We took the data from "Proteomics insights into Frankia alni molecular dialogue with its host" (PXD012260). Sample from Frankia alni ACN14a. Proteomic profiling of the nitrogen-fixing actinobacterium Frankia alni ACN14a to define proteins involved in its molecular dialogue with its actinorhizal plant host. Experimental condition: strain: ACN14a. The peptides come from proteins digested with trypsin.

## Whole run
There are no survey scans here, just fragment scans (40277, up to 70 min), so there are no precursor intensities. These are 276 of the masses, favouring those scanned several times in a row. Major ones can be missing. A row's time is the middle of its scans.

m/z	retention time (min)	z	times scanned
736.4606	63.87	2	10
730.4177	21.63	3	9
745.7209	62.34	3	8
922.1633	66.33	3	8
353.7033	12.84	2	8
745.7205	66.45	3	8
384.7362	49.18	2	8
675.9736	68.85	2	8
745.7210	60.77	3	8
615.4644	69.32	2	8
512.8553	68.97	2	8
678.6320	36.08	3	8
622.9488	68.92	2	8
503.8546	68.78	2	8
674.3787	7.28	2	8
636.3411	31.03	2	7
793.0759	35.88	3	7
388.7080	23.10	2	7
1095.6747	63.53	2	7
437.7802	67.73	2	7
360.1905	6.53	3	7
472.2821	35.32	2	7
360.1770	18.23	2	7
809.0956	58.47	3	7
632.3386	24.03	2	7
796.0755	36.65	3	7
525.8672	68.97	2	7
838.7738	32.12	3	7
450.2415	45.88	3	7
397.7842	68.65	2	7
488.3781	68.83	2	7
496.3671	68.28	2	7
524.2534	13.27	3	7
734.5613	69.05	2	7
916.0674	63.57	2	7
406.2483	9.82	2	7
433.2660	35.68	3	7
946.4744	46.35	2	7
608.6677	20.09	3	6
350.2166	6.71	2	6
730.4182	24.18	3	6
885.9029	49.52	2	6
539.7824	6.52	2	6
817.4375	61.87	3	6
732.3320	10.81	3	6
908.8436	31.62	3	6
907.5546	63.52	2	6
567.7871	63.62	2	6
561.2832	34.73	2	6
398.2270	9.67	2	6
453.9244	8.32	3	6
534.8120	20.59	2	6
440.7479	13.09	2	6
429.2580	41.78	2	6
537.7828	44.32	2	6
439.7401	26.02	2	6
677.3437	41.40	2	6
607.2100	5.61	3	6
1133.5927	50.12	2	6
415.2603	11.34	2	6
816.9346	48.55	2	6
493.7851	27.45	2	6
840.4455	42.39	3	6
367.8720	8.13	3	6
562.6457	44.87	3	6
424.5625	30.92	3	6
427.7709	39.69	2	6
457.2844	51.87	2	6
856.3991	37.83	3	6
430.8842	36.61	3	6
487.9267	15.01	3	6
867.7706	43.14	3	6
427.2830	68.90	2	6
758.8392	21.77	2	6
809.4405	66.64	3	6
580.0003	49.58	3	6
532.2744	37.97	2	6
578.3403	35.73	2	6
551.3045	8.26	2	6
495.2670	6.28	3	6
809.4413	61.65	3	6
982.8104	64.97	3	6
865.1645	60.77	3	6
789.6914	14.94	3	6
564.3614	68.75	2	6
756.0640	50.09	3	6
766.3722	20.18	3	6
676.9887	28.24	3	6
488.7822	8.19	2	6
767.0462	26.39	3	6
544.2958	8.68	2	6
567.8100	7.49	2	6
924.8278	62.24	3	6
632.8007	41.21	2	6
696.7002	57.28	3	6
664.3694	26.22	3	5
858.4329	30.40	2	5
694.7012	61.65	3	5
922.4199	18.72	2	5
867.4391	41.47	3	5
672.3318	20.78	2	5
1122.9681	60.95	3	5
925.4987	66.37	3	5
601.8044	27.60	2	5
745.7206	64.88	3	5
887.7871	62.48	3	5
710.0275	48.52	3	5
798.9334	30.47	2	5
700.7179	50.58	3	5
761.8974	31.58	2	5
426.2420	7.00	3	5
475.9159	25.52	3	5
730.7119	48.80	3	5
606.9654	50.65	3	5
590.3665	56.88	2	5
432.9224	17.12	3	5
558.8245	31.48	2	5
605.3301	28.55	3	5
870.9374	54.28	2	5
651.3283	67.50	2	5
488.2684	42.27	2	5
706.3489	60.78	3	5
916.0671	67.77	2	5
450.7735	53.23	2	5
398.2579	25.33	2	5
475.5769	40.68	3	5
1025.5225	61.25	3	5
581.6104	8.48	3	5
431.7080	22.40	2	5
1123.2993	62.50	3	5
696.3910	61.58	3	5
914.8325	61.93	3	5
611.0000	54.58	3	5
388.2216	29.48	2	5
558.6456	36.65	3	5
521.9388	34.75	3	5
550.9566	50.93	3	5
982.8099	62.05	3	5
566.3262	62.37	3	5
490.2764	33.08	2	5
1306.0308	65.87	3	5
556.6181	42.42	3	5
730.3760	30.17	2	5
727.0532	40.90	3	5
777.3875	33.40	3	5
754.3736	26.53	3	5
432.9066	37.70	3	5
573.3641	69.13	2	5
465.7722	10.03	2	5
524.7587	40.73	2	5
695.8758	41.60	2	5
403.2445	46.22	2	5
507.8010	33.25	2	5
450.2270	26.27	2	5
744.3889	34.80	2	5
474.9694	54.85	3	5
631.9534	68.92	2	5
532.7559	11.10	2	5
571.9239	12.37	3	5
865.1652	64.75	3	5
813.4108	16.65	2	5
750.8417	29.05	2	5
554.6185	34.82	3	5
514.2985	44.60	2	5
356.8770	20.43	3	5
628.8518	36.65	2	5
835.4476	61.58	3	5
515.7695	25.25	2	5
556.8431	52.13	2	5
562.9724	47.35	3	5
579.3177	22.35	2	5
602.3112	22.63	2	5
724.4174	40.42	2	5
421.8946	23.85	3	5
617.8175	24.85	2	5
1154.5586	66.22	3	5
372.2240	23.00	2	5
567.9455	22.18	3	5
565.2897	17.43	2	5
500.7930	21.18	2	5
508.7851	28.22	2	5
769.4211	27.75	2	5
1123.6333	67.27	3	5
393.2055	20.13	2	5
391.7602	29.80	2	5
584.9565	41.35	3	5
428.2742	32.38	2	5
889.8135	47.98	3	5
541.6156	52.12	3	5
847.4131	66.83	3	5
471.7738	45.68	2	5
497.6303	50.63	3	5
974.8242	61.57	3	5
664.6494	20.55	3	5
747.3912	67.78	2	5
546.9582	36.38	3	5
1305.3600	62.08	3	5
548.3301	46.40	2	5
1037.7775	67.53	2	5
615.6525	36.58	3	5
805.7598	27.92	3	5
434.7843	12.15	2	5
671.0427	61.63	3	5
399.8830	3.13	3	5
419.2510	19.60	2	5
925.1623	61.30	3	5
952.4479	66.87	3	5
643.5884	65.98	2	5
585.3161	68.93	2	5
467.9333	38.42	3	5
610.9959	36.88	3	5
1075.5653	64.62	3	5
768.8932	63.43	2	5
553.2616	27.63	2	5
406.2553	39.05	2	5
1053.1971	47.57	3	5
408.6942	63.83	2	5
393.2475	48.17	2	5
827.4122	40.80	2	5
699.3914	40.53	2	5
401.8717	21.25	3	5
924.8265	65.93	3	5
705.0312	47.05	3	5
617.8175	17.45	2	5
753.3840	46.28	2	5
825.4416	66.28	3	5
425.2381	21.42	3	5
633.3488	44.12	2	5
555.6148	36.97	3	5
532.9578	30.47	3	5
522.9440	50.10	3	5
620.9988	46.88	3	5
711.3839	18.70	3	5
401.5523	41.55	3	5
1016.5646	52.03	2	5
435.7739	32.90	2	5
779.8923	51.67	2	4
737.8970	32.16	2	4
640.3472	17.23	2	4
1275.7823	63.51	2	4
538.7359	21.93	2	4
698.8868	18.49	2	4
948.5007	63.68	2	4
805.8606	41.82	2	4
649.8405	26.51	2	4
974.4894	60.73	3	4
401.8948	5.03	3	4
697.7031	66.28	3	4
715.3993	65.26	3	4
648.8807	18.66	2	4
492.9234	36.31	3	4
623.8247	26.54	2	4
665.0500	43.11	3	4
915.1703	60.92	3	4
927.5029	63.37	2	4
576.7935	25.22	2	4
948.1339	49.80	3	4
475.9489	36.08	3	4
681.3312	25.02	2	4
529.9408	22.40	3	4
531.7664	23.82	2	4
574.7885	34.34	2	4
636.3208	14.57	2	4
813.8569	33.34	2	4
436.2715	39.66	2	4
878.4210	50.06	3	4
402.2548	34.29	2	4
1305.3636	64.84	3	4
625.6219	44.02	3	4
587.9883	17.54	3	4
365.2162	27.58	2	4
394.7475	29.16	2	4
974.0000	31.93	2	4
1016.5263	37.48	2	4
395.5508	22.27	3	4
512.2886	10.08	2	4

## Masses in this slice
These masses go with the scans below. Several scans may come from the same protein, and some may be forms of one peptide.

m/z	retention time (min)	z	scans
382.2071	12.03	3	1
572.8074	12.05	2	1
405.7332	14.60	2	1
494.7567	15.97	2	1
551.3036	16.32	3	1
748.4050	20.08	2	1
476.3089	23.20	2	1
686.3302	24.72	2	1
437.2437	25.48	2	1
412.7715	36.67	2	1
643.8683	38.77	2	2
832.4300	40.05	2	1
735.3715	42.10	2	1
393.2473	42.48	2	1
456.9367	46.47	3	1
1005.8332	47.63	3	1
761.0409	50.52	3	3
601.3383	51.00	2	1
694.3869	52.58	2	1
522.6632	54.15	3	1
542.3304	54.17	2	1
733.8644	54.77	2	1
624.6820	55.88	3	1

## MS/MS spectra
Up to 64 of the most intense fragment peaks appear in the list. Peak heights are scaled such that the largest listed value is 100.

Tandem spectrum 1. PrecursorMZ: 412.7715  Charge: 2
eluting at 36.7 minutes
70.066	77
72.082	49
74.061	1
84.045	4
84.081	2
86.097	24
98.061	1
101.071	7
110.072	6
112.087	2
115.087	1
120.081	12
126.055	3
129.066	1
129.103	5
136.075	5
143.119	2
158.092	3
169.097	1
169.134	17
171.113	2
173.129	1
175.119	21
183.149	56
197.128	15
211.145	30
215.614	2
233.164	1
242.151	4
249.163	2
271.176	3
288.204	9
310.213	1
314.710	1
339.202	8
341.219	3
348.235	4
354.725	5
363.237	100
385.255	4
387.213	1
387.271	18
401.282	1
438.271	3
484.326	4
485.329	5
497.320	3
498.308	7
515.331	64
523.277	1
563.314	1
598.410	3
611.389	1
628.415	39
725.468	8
What each peak is: 363.237 (y6²⁺) | 70.066 (Imm-P) | 515.331 (y4) | 183.149 (internal PL-CO) | 72.082 (Imm-V) | 628.415 (y5) | 211.145 (internal PL) | 86.097 (Imm-L/I) | 175.119 (y1) | 387.271 (y3) | 169.134 (a2) | 197.128 (b2) | 288.204 (y2) | 339.202 (internal PLQ) | 725.468 (y6) | 101.071 (Imm-Q) | 498.308 (y4-NH3) | 354.725 (y6-NH3²⁺) | 242.151 (internal LQ) | 84.045 (Imm-Q-NH3) | 271.176 (y2-NH3) | 497.320 (y4-H2O) | 158.092 (y1-NH3) | 341.219 (internal LQV) | 438.271 (b4) | 112.087 (Imm-R-NH3) | 314.710 (y5²⁺) | 310.213 (b3) | 611.389 (y5-NH3)
Peptide call: VPLQVLR [0.99]
From: Transcriptional regulator (FRAAL2174, Q0RNR3)

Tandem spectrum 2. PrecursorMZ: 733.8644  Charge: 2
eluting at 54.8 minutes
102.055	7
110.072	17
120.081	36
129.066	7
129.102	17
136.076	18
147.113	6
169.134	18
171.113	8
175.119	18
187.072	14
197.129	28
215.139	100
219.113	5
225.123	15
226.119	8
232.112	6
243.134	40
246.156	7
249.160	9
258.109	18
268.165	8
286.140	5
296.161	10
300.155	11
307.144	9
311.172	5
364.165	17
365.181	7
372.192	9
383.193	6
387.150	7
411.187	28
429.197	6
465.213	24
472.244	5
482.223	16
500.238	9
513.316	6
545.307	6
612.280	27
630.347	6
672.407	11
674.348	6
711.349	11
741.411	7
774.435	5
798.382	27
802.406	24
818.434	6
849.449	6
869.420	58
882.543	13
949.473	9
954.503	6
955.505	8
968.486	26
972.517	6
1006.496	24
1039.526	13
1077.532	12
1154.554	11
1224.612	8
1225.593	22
What each peak is: 215.139 (a2) | 243.134 (b2) | 120.081 (Imm-F) | 1006.496 (y10) | 802.406 (y8) | 175.119 (y1) | 258.109 (internal GAE) | 225.123 (b2-H2O) | 1077.532 (y11) | 300.155 (internal ELG) | 372.192 (b3-H2O) | 949.473 (y9) | 1224.612 (y12) | 246.156 (y2) | 102.055 (a1) | 545.307 (y5) | 429.197 (internal ELGE) | 674.348 (y6)
Peptide call: EIFAGFGAELGEAR [0.99]
From: Transcriptional regulator (FRAAL2174, Q0RNR3)

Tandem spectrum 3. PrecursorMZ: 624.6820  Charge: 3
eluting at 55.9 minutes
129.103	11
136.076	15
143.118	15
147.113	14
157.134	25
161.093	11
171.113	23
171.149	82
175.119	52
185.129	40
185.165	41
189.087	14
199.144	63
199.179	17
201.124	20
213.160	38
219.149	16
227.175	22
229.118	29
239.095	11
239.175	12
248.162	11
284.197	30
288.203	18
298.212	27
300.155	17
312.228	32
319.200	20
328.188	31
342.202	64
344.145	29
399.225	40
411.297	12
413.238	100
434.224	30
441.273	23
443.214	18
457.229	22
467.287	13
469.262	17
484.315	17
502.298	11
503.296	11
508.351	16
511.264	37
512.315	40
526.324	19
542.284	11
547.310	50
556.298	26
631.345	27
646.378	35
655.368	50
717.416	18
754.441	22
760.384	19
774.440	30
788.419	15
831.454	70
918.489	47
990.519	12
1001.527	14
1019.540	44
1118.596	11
What each peak is: 171.149 (a2) | 831.454 (y9) | 342.202 (internal LVE) | 199.144 (b2) | 655.368 (b6) | 547.310 (y5) | 918.489 (y10) | 1019.540 (y11) | 399.225 (internal AVLD) | 646.378 (y6) | 312.228 (b3) | 328.188 (internal VLD) | 284.197 (internal AVL) | 774.440 (y8) | 434.224 (y4) | 344.145 (internal VED) | 441.273 (internal VLVE) | 457.229 (internal LVED) | 754.441 (b7) | 319.200 (y3) | 717.416 (y7) | 443.214 (internal VEDV) | 300.155 (internal LDA) | 1001.527 (y11-H2O) | 147.113 (y1) | 411.297 (b4) | 1118.596 (y12) | 129.103 (y1-H2O) | 248.162 (y2)
Peptide call: VVLVEDVVTSGGAVLDATK [0.99]
From: Orotate phosphoribosyltransferase (pyrE, Q0RRU5)

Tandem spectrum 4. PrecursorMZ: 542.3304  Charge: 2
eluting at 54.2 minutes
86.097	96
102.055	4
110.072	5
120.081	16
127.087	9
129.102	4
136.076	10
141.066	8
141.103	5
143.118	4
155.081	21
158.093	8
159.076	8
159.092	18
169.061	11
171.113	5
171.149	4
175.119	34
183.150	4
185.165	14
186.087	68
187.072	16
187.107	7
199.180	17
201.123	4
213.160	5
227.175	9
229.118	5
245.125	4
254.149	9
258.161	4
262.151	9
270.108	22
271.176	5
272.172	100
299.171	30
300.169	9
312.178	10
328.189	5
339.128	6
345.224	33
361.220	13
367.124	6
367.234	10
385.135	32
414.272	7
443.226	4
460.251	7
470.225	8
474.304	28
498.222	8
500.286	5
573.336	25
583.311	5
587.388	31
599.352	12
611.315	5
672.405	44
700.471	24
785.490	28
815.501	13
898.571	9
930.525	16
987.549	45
What each peak is: 86.097 (Imm-L/I) | 186.087 (b2) | 672.405 (y6) | 175.119 (y1) | 345.224 (y3) | 299.171 (b3) | 785.490 (y7) | 573.336 (y5) | 169.061 (b2-NH3) | 898.571 (y8) | 158.093 (a2) | 460.251 (y4) | 328.189 (y6-NH3²⁺) | 271.176 (a3) | 443.226 (y4-NH3)
Peptide call: ANLLVLDGLR [0.99]
From: Transcriptional regulator (FRAAL2174, Q0RNR3)

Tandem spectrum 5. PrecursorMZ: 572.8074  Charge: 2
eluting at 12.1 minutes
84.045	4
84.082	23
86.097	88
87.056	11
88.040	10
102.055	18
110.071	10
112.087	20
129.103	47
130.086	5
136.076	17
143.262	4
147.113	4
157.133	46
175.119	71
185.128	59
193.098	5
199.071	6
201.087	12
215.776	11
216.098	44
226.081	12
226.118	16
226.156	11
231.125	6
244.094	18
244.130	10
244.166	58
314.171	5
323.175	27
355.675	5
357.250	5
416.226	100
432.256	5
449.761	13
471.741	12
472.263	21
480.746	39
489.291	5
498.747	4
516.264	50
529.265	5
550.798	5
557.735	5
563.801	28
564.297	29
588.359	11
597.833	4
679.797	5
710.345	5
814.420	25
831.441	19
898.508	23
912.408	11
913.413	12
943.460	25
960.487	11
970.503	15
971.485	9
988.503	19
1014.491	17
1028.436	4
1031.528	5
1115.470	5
What each peak is: 416.226 (y8²⁺) | 86.097 (Imm-L/I) | 175.119 (y1) | 185.128 (b2) | 516.264 (y10²⁺) | 157.133 (a2) | 480.746 (y9²⁺) | 564.297 (precursor-NH3²⁺) | 563.801 (precursor-H2O²⁺) | 814.420 (y8-NH3) | 943.460 (y9-NH3) | 472.263 (y4-NH3) | 112.087 (Imm-R-NH3) | 831.441 (y8) | 102.055 (Imm-E) | 244.094 (internal EGG) | 1014.491 (y10-NH3) | 970.503 (b10) | 471.741 (y9-H2O²⁺) | 201.087 (internal AE) | 226.081 (internal EGG-H2O) | 960.487 (y9) | 588.359 (y5) | 1031.528 (y10) | 314.171 (b3) | 489.291 (y4) | 84.045 (Imm-E-H2O)
Peptide call: IAEGGEVTGRR [0.99]
From: Orotate phosphoribosyltransferase (pyrE, Q0RRU5)

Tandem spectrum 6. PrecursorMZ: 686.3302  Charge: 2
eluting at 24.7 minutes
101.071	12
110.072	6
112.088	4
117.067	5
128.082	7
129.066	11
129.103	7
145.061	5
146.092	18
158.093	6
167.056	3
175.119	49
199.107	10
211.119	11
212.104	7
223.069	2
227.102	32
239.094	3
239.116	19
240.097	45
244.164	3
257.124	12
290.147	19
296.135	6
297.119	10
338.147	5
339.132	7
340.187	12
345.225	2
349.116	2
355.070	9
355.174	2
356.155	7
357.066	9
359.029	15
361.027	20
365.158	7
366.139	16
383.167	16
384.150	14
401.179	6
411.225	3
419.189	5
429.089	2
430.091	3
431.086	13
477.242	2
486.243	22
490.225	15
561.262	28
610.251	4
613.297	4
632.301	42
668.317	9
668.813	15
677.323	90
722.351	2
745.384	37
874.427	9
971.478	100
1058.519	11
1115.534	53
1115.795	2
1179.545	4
What each peak is: 971.478 (y9) | 677.323 (precursor-H2O²⁺) | 1115.534 (y11) | 175.119 (y1) | 240.097 (b2-NH3) | 632.301 (y6) | 745.384 (y7) | 227.102 (internal PE) | 561.262 (y5) | 486.243 (y9²⁺) | 290.147 (y2) | 239.116 (b2-H2O) | 383.167 (b4-H2O) | 490.225 (y4) | 384.150 (b4-NH3) | 340.187 (internal PEL) | 257.124 (b2) | 101.071 (a1) | 1058.519 (y10) | 199.107 (internal PE-CO) | 297.119 (b3-NH3) | 874.427 (y8) | 296.135 (b3-H2O) | 158.093 (y1-NH3) | 401.179 (b4) | 117.067 (internal GS-CO) | 419.189 (y3) | 145.061 (internal GS) | 610.251 (b6-NH3) | 613.297 (y12-H2O²⁺) | 112.088 (Imm-R-NH3) | 411.225 (internal PELA) | 477.242 (y9-H2O²⁺) | 722.351 (b7-H2O)
Peptide call: QQGSPELAAAEDR [0.99]
From: Transcriptional regulator (FRAAL2174, Q0RNR3)

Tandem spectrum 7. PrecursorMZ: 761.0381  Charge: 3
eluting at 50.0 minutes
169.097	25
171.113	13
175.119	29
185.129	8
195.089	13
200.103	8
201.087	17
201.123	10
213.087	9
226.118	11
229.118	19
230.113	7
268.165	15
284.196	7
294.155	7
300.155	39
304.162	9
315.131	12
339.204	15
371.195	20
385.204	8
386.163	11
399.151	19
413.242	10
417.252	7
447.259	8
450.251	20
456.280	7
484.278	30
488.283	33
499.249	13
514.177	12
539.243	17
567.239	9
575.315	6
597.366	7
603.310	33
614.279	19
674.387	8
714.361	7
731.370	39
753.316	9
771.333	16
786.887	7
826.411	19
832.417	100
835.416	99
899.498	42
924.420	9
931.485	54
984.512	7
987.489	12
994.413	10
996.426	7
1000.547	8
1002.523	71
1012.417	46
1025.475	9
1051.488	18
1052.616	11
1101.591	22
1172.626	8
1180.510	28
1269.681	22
What each peak is: 832.417 (y7) | 1002.523 (y9) | 931.485 (y8) | 1012.417 (b11) | 300.155 (b3) | 731.370 (y6) | 488.283 (y4) | 603.310 (y5) | 175.119 (y1) | 1180.510 (b13) | 169.097 (internal PA) | 1269.681 (y12) | 1101.591 (y10) | 371.195 (b4) | 614.279 (b7) | 399.151 (internal ADPD) | 229.118 (b2) | 339.204 (internal PAVA) | 268.165 (internal PAV) | 499.249 (b6) | 171.113 (internal AV) | 315.131 (internal QDA) | 994.413 (b11-H2O) | 201.123 (a2) | 304.162 (y2) | 213.087 (internal DP) | 567.239 (internal PDGEPA) | 185.129 (internal AL) | 200.103 (internal AAG) | 1172.626 (y11) | 230.113 (internal TQ) | 984.512 (y9-H2O)
Peptide call: LDAAGADPDGEPAVAVTQDALER [0.99]
From: Transcriptional regulator (FRAAL2174, Q0RNR3)

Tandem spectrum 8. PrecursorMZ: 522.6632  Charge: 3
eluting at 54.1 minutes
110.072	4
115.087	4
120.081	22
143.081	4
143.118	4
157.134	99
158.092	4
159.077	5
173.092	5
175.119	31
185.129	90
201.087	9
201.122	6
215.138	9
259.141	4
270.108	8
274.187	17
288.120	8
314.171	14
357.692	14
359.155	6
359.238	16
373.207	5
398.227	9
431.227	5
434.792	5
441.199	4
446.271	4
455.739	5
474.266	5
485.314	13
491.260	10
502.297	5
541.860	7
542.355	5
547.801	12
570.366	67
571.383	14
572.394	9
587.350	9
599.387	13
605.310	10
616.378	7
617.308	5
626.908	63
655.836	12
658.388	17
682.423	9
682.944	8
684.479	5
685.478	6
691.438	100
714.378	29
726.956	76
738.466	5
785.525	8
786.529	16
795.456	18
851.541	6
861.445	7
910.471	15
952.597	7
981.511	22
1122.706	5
What each peak is: 691.438 (y12²⁺) | 157.134 (a2) | 185.129 (b2) | 726.956 (y13²⁺) | 570.366 (y10²⁺) | 626.908 (y11²⁺) | 175.119 (y1) | 314.171 (b3) | 599.387 (y5) | 485.314 (y8²⁺) | 682.423 (y12-H2O²⁺) | 215.138 (internal LT) | 201.087 (internal AE) | 952.597 (y8-NH3) | 541.860 (y9²⁺) | 851.541 (y7-NH3) | 173.092 (internal AE-CO) | 1122.706 (y10-NH3) | 434.792 (y7²⁺) | 738.466 (y6-NH3) | 158.092 (y1-NH3) | 259.141 (y2-NH3)
Peptide call: LAELGLTLRPLLTR [0.99]
From: Orotate phosphoribosyltransferase (pyrE, Q0RRU5)

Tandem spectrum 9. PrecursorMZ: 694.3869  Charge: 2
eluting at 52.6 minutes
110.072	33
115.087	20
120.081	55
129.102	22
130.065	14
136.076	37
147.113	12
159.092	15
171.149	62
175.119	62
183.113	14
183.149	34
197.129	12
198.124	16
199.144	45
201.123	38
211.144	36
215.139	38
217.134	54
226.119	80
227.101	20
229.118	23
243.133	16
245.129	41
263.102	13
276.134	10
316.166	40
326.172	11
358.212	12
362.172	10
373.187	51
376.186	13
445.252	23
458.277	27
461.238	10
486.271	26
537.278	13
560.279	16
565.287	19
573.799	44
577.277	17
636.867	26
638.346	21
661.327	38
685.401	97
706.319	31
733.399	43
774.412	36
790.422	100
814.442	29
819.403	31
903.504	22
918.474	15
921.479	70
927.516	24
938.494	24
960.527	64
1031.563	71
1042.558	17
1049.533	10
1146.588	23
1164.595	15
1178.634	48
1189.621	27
What each peak is: 685.401 (y7) | 171.149 (a2) | 175.119 (y1) | 120.081 (Imm-F) | 199.144 (b2) | 814.442 (y8) | 1189.621 (y11) | 938.494 (b9-H2O) | 1042.558 (y10) | 376.186 (internal FDL) | 358.212 (y3-NH3) | 326.172 (internal EPV) | 461.238 (b4) | 362.172 (internal VFD)
Peptide call: VVFDLEPVGGTVR [0.90]
From: Activator of Hsp90 ATPase homologue 1/2-like C-terminal domain-containing protein (FRAAL3945, Q0RIS7)

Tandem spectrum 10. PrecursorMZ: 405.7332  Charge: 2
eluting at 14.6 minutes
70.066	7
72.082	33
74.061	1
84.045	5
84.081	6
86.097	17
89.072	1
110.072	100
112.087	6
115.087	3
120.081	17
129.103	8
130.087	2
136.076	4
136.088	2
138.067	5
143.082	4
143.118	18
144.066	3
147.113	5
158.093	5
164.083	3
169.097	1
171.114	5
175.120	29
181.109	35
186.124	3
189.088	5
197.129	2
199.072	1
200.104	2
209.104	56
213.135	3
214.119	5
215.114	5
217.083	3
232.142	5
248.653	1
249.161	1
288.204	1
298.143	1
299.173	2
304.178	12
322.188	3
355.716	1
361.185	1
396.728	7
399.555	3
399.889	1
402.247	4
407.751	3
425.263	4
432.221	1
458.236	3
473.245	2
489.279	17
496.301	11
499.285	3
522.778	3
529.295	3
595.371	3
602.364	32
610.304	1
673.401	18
What each peak is: 110.072 (Imm-H) | 209.104 (b2) | 181.109 (a2) | 602.364 (y6) | 175.120 (y1) | 673.401 (y7) | 143.118 (internal GI-CO) | 489.279 (y5) | 86.097 (Imm-L/I) | 304.178 (b3-H2O) | 396.728 (precursor-H2O²⁺) | 112.087 (Imm-R-NH3) | 171.114 (internal GI) | 158.093 (y1-NH3) | 232.142 (y2) | 215.114 (y2-NH3) | 402.247 (y4) | 322.188 (b3)
Peptide call: HALSGIGR [0.99]
From: Transcriptional regulator (FRAAL2174, Q0RNR3)

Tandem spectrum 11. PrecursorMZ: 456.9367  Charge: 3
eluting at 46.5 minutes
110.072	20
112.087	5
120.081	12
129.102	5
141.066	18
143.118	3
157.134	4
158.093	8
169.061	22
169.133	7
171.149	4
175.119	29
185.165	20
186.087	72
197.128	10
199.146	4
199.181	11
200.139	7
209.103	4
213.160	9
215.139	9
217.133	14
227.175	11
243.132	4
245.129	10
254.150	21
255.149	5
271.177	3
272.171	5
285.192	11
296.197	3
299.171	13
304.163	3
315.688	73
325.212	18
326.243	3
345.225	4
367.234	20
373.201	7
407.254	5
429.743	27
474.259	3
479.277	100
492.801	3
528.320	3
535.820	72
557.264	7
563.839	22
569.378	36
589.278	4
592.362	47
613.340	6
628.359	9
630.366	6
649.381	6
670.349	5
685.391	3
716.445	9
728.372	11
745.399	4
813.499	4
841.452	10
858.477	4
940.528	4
Against scan 4, the neutral mass is about 285.14 Da heavier. Shared peaks include scan 4's b2, b3 and y1. Moved by the same mass: that scan's y3 to 630.366 (y5 here), y4 to 745.399 (y6 here), y5 to 858.477 (y7 here).
What each peak is: 479.277 (y8²⁺) | 315.688 (y5²⁺) | 186.087 (b2) | 535.820 (y9²⁺) | 592.362 (y10²⁺) | 175.119 (y1) | 429.743 (y7²⁺) | 169.061 (b2-NH3) | 185.165 (internal LV-CO) | 299.171 (b3) | 728.372 (y6-NH3) | 199.181 (internal LL-CO) | 227.175 (internal LL) | 841.452 (y7-NH3) | 213.160 (internal LV) | 158.093 (a2) | 373.201 (y6²⁺) | 613.340 (y5-NH3) | 649.381 (y11²⁺) | 630.366 (y5) | 112.087 (Imm-R-NH3) | 745.399 (y6) | 858.477 (y7) | 940.528 (y8-NH3) | 304.163 (y2) | 326.243 (internal LLV) | 271.177 (a3)
Peptide call: ANLLVLDGLRER [0.99]
From: Transcriptional regulator (FRAAL2174, Q0RNR3)

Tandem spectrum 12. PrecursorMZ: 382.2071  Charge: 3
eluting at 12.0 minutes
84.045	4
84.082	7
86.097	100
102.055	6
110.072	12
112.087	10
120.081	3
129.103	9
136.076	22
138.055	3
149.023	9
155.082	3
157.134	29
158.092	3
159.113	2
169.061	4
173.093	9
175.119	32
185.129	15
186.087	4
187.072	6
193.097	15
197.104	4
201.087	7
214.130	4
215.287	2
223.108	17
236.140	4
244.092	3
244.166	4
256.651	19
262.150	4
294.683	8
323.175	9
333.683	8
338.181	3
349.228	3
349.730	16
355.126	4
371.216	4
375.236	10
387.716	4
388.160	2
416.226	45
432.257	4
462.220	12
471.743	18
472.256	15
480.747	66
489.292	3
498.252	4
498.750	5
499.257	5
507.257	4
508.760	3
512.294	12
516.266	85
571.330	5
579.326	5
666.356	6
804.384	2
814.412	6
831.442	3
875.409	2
The same neutral mass as scan 5, in a different charge state and at about the same time. Recurring here: scan 5's b2, y1, y4, y8, y8²⁺, y9²⁺ and y10²⁺.
What each peak is: 86.097 (Imm-L/I) | 516.266 (y10²⁺) | 480.747 (y9²⁺) | 416.226 (y8²⁺) | 175.119 (y1) | 157.134 (a2) | 471.743 (y9-H2O²⁺) | 185.129 (b2) | 112.087 (Imm-R-NH3) | 173.093 (internal AE-CO) | 294.683 (y5²⁺) | 201.087 (internal AE) | 102.055 (Imm-E) | 814.412 (y8-NH3) | 187.072 (internal EG) | 571.330 (y5-NH3) | 371.216 (y3-NH3) | 507.257 (y10-H2O²⁺) | 214.130 (internal GR) | 387.716 (y7²⁺) | 169.061 (internal EG-H2O) | 84.045 (Imm-E-H2O) | 244.092 (internal EGG) | 158.092 (y1-NH3) | 831.442 (y8) | 489.292 (y4)
Peptide call: IAEGGEVTGRR [0.99]
From: Orotate phosphoribosyltransferase (pyrE, Q0RRU5)

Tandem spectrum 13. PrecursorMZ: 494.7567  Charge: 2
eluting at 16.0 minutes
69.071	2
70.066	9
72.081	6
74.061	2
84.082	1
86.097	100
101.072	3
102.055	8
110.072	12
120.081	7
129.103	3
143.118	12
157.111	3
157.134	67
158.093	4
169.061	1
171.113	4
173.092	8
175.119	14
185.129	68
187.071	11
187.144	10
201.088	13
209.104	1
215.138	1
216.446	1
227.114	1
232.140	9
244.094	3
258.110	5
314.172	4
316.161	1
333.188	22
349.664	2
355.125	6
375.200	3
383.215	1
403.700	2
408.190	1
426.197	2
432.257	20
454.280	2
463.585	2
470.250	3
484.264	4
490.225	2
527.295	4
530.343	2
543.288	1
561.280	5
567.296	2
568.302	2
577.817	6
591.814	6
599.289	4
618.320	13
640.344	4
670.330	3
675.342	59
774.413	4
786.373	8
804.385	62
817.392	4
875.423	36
Compared with scan 12, this peptide measures about 156.10 Da lighter. Recurring here: that scan's b2 and y1. Moved by the same mass: that scan's y4 to 333.188 (y3 here), y8 to 675.342 (y7 here).
What each peak is: 86.097 (Imm-L/I) | 185.129 (b2) | 157.134 (a2) | 804.385 (y8) | 675.342 (y7) | 875.423 (y9) | 333.188 (y3) | 432.257 (y4) | 175.119 (y1) | 618.320 (y6) | 201.088 (internal AE) | 187.071 (internal EG) | 232.140 (y2) | 786.373 (y8-H2O) | 102.055 (Imm-E) | 173.092 (internal AE-CO) | 72.081 (Imm-V) | 258.110 (internal AEG) | 158.093 (y1-NH3) | 314.172 (b3) | 244.094 (internal EGG) | 74.061 (Imm-T) | 316.161 (y3-NH3) | 543.288 (y5-H2O) | 169.061 (internal EG-H2O)
Peptide call: IAEGGEVTGR [0.99]
From: Orotate phosphoribosyltransferase (pyrE, Q0RRU5)
Likely interfering peptide: AVFADTHAR, charge 2, m/z 494.25; its peaks: 171.113 (b2) | 383.215 (y3) | 484.264 (y4) | 599.289 (y5) | 670.330 (y6) | 817.392 (y7)

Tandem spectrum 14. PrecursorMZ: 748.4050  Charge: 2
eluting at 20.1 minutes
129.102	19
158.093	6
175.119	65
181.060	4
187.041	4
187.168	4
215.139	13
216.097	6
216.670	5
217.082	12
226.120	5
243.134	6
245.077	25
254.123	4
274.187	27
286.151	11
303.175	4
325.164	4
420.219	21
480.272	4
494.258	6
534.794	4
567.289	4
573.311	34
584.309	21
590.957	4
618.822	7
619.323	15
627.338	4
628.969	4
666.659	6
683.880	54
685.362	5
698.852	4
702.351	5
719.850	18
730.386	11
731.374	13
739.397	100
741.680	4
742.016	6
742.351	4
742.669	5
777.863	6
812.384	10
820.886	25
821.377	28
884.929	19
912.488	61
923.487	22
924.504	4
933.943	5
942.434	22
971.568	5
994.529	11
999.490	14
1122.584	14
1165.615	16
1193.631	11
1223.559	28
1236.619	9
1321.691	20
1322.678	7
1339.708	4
What each peak is: 739.397 (precursor-H2O²⁺) | 175.119 (y1) | 912.488 (y8) | 683.880 (y12²⁺) | 573.311 (y5) | 923.487 (b8) | 584.309 (b5) | 1321.691 (b12) | 1165.615 (y10-NH3) | 1122.584 (b10) | 215.139 (a2) | 1193.631 (b11) | 994.529 (b9) | 286.151 (y2-NH3) | 618.822 (y11-NH3²⁺) | 243.134 (b2) | 158.093 (y1-NH3) | 702.351 (y6) | 627.338 (y11²⁺) | 534.794 (y9²⁺) | 303.175 (y2) | 567.289 (b5-NH3)
Peptide call: ELANRPLEAQAQR [0.99]
From: Transcriptional regulator (FRAAL2174, Q0RNR3)

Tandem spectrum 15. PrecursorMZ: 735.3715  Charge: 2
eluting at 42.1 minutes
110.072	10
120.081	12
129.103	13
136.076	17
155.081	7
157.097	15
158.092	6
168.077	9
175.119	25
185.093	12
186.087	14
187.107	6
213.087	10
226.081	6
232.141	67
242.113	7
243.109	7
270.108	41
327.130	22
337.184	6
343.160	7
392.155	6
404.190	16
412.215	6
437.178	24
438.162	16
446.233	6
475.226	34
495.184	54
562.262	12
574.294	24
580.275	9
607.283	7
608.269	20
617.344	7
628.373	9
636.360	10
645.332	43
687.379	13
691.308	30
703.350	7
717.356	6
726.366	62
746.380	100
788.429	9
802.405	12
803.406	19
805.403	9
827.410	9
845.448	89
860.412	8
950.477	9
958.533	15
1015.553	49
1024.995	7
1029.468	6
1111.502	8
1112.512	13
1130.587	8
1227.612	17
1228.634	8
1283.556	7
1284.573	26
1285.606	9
What each peak is: 746.380 (y8) | 845.448 (y9) | 232.141 (y2) | 726.366 (precursor-H2O²⁺) | 495.184 (b6-NH3) | 1015.553 (y11) | 645.332 (y7) | 270.108 (internal GPD) | 475.226 (y5) | 175.119 (y1) | 574.294 (y6) | 437.178 (b5-H2O) | 327.130 (internal GGPD) | 608.269 (b7-NH3) | 404.190 (y4) | 438.162 (b5-NH3) | 958.533 (y10) | 186.087 (b2) | 185.093 (internal PD-CO) | 213.087 (internal PD) | 168.077 (b2-H2O) | 1130.587 (y12) | 243.109 (b3) | 607.283 (b7-H2O) | 343.160 (internal VAGD) | 155.081 (internal GP) | 158.092 (a2) | 226.081 (b3-NH3)
Peptide call: QGGPDGLVTAVAGDGR [0.99]
From: Transcriptional regulator (FRAAL2174, Q0RNR3)

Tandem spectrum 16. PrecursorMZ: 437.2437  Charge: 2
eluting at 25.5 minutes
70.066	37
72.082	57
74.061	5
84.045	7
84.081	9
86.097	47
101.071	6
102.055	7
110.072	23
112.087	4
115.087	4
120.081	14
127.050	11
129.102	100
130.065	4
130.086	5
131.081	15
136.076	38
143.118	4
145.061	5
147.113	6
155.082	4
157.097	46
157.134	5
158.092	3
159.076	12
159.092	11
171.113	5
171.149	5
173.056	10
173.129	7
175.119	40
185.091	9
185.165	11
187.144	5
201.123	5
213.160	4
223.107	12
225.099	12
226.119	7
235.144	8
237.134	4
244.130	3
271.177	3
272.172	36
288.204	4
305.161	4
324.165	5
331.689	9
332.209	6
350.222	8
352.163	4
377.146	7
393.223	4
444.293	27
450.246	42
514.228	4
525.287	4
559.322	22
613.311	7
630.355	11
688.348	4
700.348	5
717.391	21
What each peak is: 129.102 (a2) | 72.082 (Imm-V) | 86.097 (Imm-L/I) | 157.097 (b2) | 175.119 (y1) | 444.293 (y4) | 559.322 (y5) | 717.391 (y7) | 131.081 (internal SA-CO) | 159.076 (internal SA) | 630.355 (y6) | 185.165 (internal VI-CO) | 173.056 (internal DG) | 226.119 (b3-H2O) | 145.061 (internal DG-CO) | 112.087 (Imm-R-NH3) | 288.204 (y2) | 213.160 (internal VI) | 158.092 (y1-NH3) | 244.130 (b3) | 271.177 (y2-NH3)
Peptide call: GVSADGVIR [0.99]
From: Segregation and condensation protein B (FRAAL2250, Q0RNI9)

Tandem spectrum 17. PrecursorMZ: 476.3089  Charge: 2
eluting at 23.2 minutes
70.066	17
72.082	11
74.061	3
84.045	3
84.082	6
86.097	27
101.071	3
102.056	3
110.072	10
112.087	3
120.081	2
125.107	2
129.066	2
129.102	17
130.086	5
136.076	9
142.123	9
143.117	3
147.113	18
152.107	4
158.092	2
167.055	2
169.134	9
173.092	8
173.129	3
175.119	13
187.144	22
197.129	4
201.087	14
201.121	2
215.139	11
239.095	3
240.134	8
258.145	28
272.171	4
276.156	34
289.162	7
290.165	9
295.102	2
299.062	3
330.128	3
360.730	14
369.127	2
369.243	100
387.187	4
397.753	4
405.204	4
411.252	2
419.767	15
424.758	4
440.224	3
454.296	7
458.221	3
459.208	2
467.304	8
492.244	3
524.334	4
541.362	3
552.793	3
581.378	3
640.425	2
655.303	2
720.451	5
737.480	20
What each peak is: 369.243 (y6²⁺) | 86.097 (Imm-L/I) | 187.144 (a2) | 737.480 (y6) | 70.066 (Imm-P) | 419.767 (y7²⁺) | 360.730 (y6-NH3²⁺) | 175.119 (y1) | 72.082 (Imm-V) | 215.139 (b2) | 467.304 (precursor-H2O²⁺) | 720.451 (y6-NH3) | 197.129 (b2-H2O) | 272.171 (y2) | 74.061 (Imm-T) | 112.087 (Imm-R-NH3) | 541.362 (y4) | 158.092 (y1-NH3) | 640.425 (y5)
Peptide call: LTPVLRPR [0.99]
From: Transcriptional regulator (FRAAL2174, Q0RNR3)

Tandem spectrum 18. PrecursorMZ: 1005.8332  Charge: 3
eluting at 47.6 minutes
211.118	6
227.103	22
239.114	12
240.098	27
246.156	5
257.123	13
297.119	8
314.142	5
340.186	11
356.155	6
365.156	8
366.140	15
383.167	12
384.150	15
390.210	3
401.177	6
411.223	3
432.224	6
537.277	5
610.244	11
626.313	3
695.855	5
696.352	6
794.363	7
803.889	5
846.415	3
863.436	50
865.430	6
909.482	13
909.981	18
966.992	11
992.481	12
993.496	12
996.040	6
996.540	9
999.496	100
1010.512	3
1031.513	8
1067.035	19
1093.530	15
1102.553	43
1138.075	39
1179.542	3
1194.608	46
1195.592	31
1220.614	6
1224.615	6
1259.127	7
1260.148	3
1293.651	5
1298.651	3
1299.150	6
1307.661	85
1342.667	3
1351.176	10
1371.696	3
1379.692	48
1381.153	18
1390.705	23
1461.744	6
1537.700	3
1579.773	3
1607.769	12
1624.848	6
What each peak is: 999.496 (precursor-H2O³⁺) | 1307.661 (y25²⁺) | 863.436 (y8) | 1379.692 (y27²⁺) | 1194.608 (y23²⁺) | 1102.553 (y21²⁺) | 1138.075 (y22²⁺) | 240.098 (b2-NH3) | 1390.705 (y13) | 227.103 (internal PE) | 1067.035 (y20²⁺) | 909.981 (y17²⁺ M+1) | 384.150 (b4-NH3) | 1093.530 (y10) | 909.482 (y17²⁺) | 257.123 (b2) | 1607.769 (b16-NH3) | 239.114 (b2-H2O) | 383.167 (b4-H2O) | 992.481 (y9) | 966.992 (y18²⁺) | 610.244 (b6-NH3) | 340.186 (internal PEL) | 1351.176 (y26²⁺) | 1031.513 (y19²⁺) | 297.119 (b3-NH3) | 1259.127 (y24²⁺) | 794.363 (b8-NH3) | 1299.150 (y25-NH3²⁺) | 432.224 (y8²⁺) | 1461.744 (y14) | 696.352 (y13²⁺ M+1) | 401.177 (b4) | 537.277 (y5) | 314.142 (b3) | 695.855 (y13²⁺) | 803.889 (b16-H2O²⁺) | 1293.651 (y12) | 390.210 (y4) | 411.223 (internal PELA) | 1298.651 (y25-H2O²⁺) | 1342.667 (y26-NH3²⁺) | 1179.542 (b12-H2O) | 846.415 (y8-NH3)
Peptide call: QQGSPELAAAEDRLSAPVTTEPTQFTGGR picked at isotope +1 [0.99]
From: Transcriptional regulator (FRAAL2174, Q0RNR3)

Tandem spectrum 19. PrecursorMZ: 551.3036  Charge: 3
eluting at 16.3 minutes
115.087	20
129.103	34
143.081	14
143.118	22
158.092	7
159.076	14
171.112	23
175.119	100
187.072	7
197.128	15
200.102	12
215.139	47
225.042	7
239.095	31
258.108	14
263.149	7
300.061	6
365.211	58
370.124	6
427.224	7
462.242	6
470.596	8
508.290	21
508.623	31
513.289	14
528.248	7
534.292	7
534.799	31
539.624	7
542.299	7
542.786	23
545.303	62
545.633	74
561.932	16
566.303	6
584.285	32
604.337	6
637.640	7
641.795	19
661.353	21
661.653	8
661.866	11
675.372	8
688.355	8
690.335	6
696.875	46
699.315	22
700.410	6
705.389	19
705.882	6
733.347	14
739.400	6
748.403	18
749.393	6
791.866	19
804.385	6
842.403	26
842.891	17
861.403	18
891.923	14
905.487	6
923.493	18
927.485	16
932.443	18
Compared with scan 14, the neutral mass is about 156.09 Da heavier. The peaks in common include that scan's b8 and y1. Moved by the same mass, divided by the ion's charge: that scan's y11²⁺ to 705.389 (y12²⁺ here).
What each peak is: 175.119 (y1) | 545.633 (precursor-NH3³⁺) | 545.303 (precursor-H2O³⁺) | 365.211 (y6²⁺) | 215.139 (a2) | 696.875 (y12-NH3²⁺) | 508.623 (y13³⁺ M+1) | 534.799 (y9²⁺) | 508.290 (y13³⁺) | 661.353 (b12²⁺) | 705.389 (y12²⁺) | 923.493 (b8) | 513.289 (y4-NH3) | 200.102 (internal AQ) | 470.596 (y12³⁺) | 158.092 (y1-NH3) | 905.487 (b8-H2O) | 604.337 (y10-NH3²⁺) | 739.400 (b13²⁺) | 566.303 (b5-H2O)
Peptide call: ELANRPLEAQAQRR [0.90]
From: Transcriptional regulator (FRAAL2174, Q0RNR3)

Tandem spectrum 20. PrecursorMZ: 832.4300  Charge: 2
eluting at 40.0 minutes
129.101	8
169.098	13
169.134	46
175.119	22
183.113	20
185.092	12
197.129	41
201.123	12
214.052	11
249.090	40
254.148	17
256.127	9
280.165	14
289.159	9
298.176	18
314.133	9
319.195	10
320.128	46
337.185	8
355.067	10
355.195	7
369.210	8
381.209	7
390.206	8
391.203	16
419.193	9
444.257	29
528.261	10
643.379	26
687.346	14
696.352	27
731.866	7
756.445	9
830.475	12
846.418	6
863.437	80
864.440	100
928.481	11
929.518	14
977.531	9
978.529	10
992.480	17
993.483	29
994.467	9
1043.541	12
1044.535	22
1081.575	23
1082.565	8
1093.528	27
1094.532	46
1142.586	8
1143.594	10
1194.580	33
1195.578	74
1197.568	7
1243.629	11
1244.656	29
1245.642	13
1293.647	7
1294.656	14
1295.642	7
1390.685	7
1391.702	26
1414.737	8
What each peak is: 864.440 (y8 M+1) | 863.437 (y8) | 1195.578 (y11 M+1) | 1094.532 (y10 M+1) | 1194.580 (y11) | 993.483 (y9 M+1) | 1093.528 (y10) | 175.119 (y1) | 183.113 (b2-H2O) | 298.176 (internal PVT) | 254.148 (b3-H2O) | 992.480 (y9) | 280.165 (internal PVT-H2O) | 1294.656 (y12 M+1) | 687.346 (y13-NH3²⁺) | 201.123 (b2) | 289.159 (y3) | 256.127 (internal SAP) | 390.206 (y4) | 369.210 (b4) | 1390.685 (y13) | 355.195 (internal SAPV) | 1293.647 (y12) | 846.418 (y8-NH3)
Peptide call: LSAPVTTEPTQFTGGR picked at isotope +2 [0.99]
From: Transcriptional regulator (FRAAL2174, Q0RNR3)

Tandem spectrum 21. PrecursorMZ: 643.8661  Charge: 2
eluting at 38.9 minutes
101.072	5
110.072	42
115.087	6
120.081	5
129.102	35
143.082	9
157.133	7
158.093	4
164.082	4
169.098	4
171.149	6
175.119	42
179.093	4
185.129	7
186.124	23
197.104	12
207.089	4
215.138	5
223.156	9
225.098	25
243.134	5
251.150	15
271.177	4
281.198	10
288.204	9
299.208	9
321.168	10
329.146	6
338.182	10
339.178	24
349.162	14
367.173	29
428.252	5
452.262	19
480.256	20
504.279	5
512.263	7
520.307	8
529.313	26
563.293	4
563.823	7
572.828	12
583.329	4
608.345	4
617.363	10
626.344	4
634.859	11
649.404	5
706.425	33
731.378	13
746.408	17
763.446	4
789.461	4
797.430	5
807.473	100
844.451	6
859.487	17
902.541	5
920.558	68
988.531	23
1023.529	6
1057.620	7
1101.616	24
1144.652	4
What each peak is: 807.473 (y7) | 920.558 (y8) | 110.072 (Imm-H) | 175.119 (y1) | 706.425 (y6) | 367.173 (b4) | 529.313 (y9²⁺) | 225.098 (internal SH) | 339.178 (a4) | 480.256 (b5) | 452.262 (a5) | 251.150 (internal HL) | 349.162 (b4-H2O) | 572.828 (y10²⁺) | 197.104 (internal SH-CO) | 634.859 (precursor-H2O²⁺) | 338.182 (internal SHL) | 288.204 (y2) | 223.156 (internal HL-CO) | 143.082 (b2) | 520.307 (y9-H2O²⁺) | 1057.620 (y9) | 563.823 (y10-H2O²⁺) | 115.087 (a2) | 649.404 (y5) | 215.138 (internal LT) | 902.541 (y8-H2O) | 120.081 (Imm-F) | 608.345 (y11²⁺) | 789.461 (y7-H2O) | 1144.652 (y10) | 207.089 (internal SH-H2O) | 271.177 (y2-NH3) | 563.293 (b6-H2O) | 158.093 (y1-NH3)
Peptide call: AASHLTGTFLLR [0.99]
From: Orotate phosphoribosyltransferase (pyrE, Q0RRU5)
Likely interfering peptide: GKLEIELTVER, charge 2, m/z 643.87; its peaks: 186.124 (b2) | 299.208 (b3) | 428.252 (b4) | 504.279 (y4) | 617.363 (y5) | 746.408 (y6) | 859.487 (y7) | 988.531 (y8) | 1101.616 (y9)

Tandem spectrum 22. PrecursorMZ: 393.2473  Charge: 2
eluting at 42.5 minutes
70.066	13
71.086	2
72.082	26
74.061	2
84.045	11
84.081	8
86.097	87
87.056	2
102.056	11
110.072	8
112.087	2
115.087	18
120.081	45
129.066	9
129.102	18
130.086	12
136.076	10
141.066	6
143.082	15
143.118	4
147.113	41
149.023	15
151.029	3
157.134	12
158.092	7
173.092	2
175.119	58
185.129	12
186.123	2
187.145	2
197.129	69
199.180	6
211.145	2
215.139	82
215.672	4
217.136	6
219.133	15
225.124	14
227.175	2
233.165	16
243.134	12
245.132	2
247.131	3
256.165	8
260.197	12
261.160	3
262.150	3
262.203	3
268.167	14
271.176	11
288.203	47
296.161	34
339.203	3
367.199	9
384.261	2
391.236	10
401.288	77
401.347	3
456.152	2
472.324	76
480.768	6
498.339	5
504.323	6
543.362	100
What each peak is: 543.362 (y5) | 86.097 (Imm-L/I) | 215.139 (a2) | 401.288 (y3) | 472.324 (y4) | 175.119 (y1) | 288.203 (y2) | 296.161 (b3-H2O) | 115.087 (internal AA-CO) | 143.082 (internal AA) | 225.124 (b2-H2O) | 185.129 (internal LA) | 157.134 (internal LA-CO) | 243.134 (b2) | 271.176 (y2-NH3) | 84.045 (Imm-E-H2O) | 102.056 (a1) | 367.199 (b4-H2O) | 256.165 (internal LAA) | 158.092 (y1-NH3) | 199.180 (internal LL-CO) | 384.261 (y3-NH3) | 112.087 (Imm-R-NH3) | 227.175 (internal LL)
Peptide call: ELAALLR [0.98]
From: Transcriptional regulator (FRAAL2174, Q0RNR3)

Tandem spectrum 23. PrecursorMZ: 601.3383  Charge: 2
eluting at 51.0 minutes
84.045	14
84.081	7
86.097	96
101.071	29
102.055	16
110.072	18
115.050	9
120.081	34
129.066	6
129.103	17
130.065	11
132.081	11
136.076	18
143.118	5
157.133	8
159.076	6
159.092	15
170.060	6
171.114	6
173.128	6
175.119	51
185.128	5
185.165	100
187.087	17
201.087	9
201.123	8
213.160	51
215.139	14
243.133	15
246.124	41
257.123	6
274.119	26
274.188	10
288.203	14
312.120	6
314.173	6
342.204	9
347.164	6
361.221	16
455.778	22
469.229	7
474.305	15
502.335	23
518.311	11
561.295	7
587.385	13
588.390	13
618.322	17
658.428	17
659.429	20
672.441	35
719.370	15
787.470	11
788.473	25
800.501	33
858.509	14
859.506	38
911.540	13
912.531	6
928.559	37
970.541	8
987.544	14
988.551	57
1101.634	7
What each peak is: 86.097 (Imm-L/I) | 175.119 (y1) | 246.124 (a2) | 928.559 (y8) | 672.441 (y6) | 800.501 (y7) | 101.071 (Imm-Q) | 274.119 (b2) | 502.335 (y4) | 455.778 (y8-H2O²⁺) | 159.092 (Imm-W) | 84.045 (Imm-Q-NH3) | 288.203 (y2) | 911.540 (y8-NH3)
Peptide call: SWQQGITLLR [0.99]
From: Transcriptional regulator (FRAAL2174, Q0RNR3)
Likely interfering peptide: VLEAEALISVR, charge 2, m/z 600.35; its peaks: 213.160 (b2) | 274.188 (y2) | 342.204 (b3) | 361.221 (y3) | 474.305 (y4) | 587.385 (y5) | 658.428 (y6) | 787.470 (y7) | 858.509 (y8) | 987.544 (y9)

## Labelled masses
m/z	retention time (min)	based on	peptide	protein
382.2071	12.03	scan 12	IAEGGEVTGRR	pyrE
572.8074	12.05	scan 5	IAEGGEVTGRR	pyrE
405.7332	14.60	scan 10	HALSGIGR	Transcriptional regulator (Q0RNR3)
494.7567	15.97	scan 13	IAEGGEVTGR	pyrE
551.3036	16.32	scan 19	ELANRPLEAQAQRR	Transcriptional regulator (Q0RNR3)
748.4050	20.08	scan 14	ELANRPLEAQAQR	Transcriptional regulator (Q0RNR3)
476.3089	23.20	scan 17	LTPVLRPR	Transcriptional regulator (Q0RNR3)
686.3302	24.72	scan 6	QQGSPELAAAEDR	Transcriptional regulator (Q0RNR3)
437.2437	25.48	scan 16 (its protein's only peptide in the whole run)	GVSADGVIR	Segregation and condensation protein B (Q0RNI9) (rests on one peptide)
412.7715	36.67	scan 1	VPLQVLR	Transcriptional regulator (Q0RNR3)
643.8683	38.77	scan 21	AASHLTGTFLLR	pyrE
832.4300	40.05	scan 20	LSAPVTTEPTQFTGGR picked at isotope +2	Transcriptional regulator (Q0RNR3)
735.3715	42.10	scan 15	QGGPDGLVTAVAGDGR	Transcriptional regulator (Q0RNR3)
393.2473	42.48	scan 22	ELAALLR	Transcriptional regulator (Q0RNR3)
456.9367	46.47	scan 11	ANLLVLDGLRER	Transcriptional regulator (Q0RNR3)
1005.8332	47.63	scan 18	QQGSPELAAAEDRLSAPVTTEPTQFTGGR picked at isotope +1	Transcriptional regulator (Q0RNR3)
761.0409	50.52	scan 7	LDAAGADPDGEPAVAVTQDALER	Transcriptional regulator (Q0RNR3)
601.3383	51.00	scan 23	SWQQGITLLR	Transcriptional regulator (Q0RNR3)
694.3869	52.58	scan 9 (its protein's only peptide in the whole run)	VVFDLEPVGGTVR	Activator of Hsp90 ATPase homologue 1/2-like C-terminal domain-containing protein (Q0RIS7) (rests on one peptide)
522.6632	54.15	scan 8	LAELGLTLRPLLTR	pyrE
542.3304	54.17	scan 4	ANLLVLDGLR	Transcriptional regulator (Q0RNR3)
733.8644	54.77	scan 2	EIFAGFGAELGEAR	Transcriptional regulator (Q0RNR3)
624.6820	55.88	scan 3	VVLVEDVVTSGGAVLDATK	pyrE

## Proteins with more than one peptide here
- Scans 1, 2, 4, 6, 7, 10, 11, 14, 15, 17, 18, 19, 20, 22 and 23: 15 peptides of Transcriptional regulator (FRAAL2174, Q0RNR3). These scans cover residues 825-847, 860-873, 944-957, 1014-1052, 1136-1155, 1227-1233 and 1258-1288 of its 1326 residues.
- Scans 3, 5, 8, 12, 13 and 21: 5 peptides of Orotate phosphoribosyltransferase (pyrE, Q0RRU5). These scans cover residues 13-24, 100-129 and 155-168 of its 177 residues.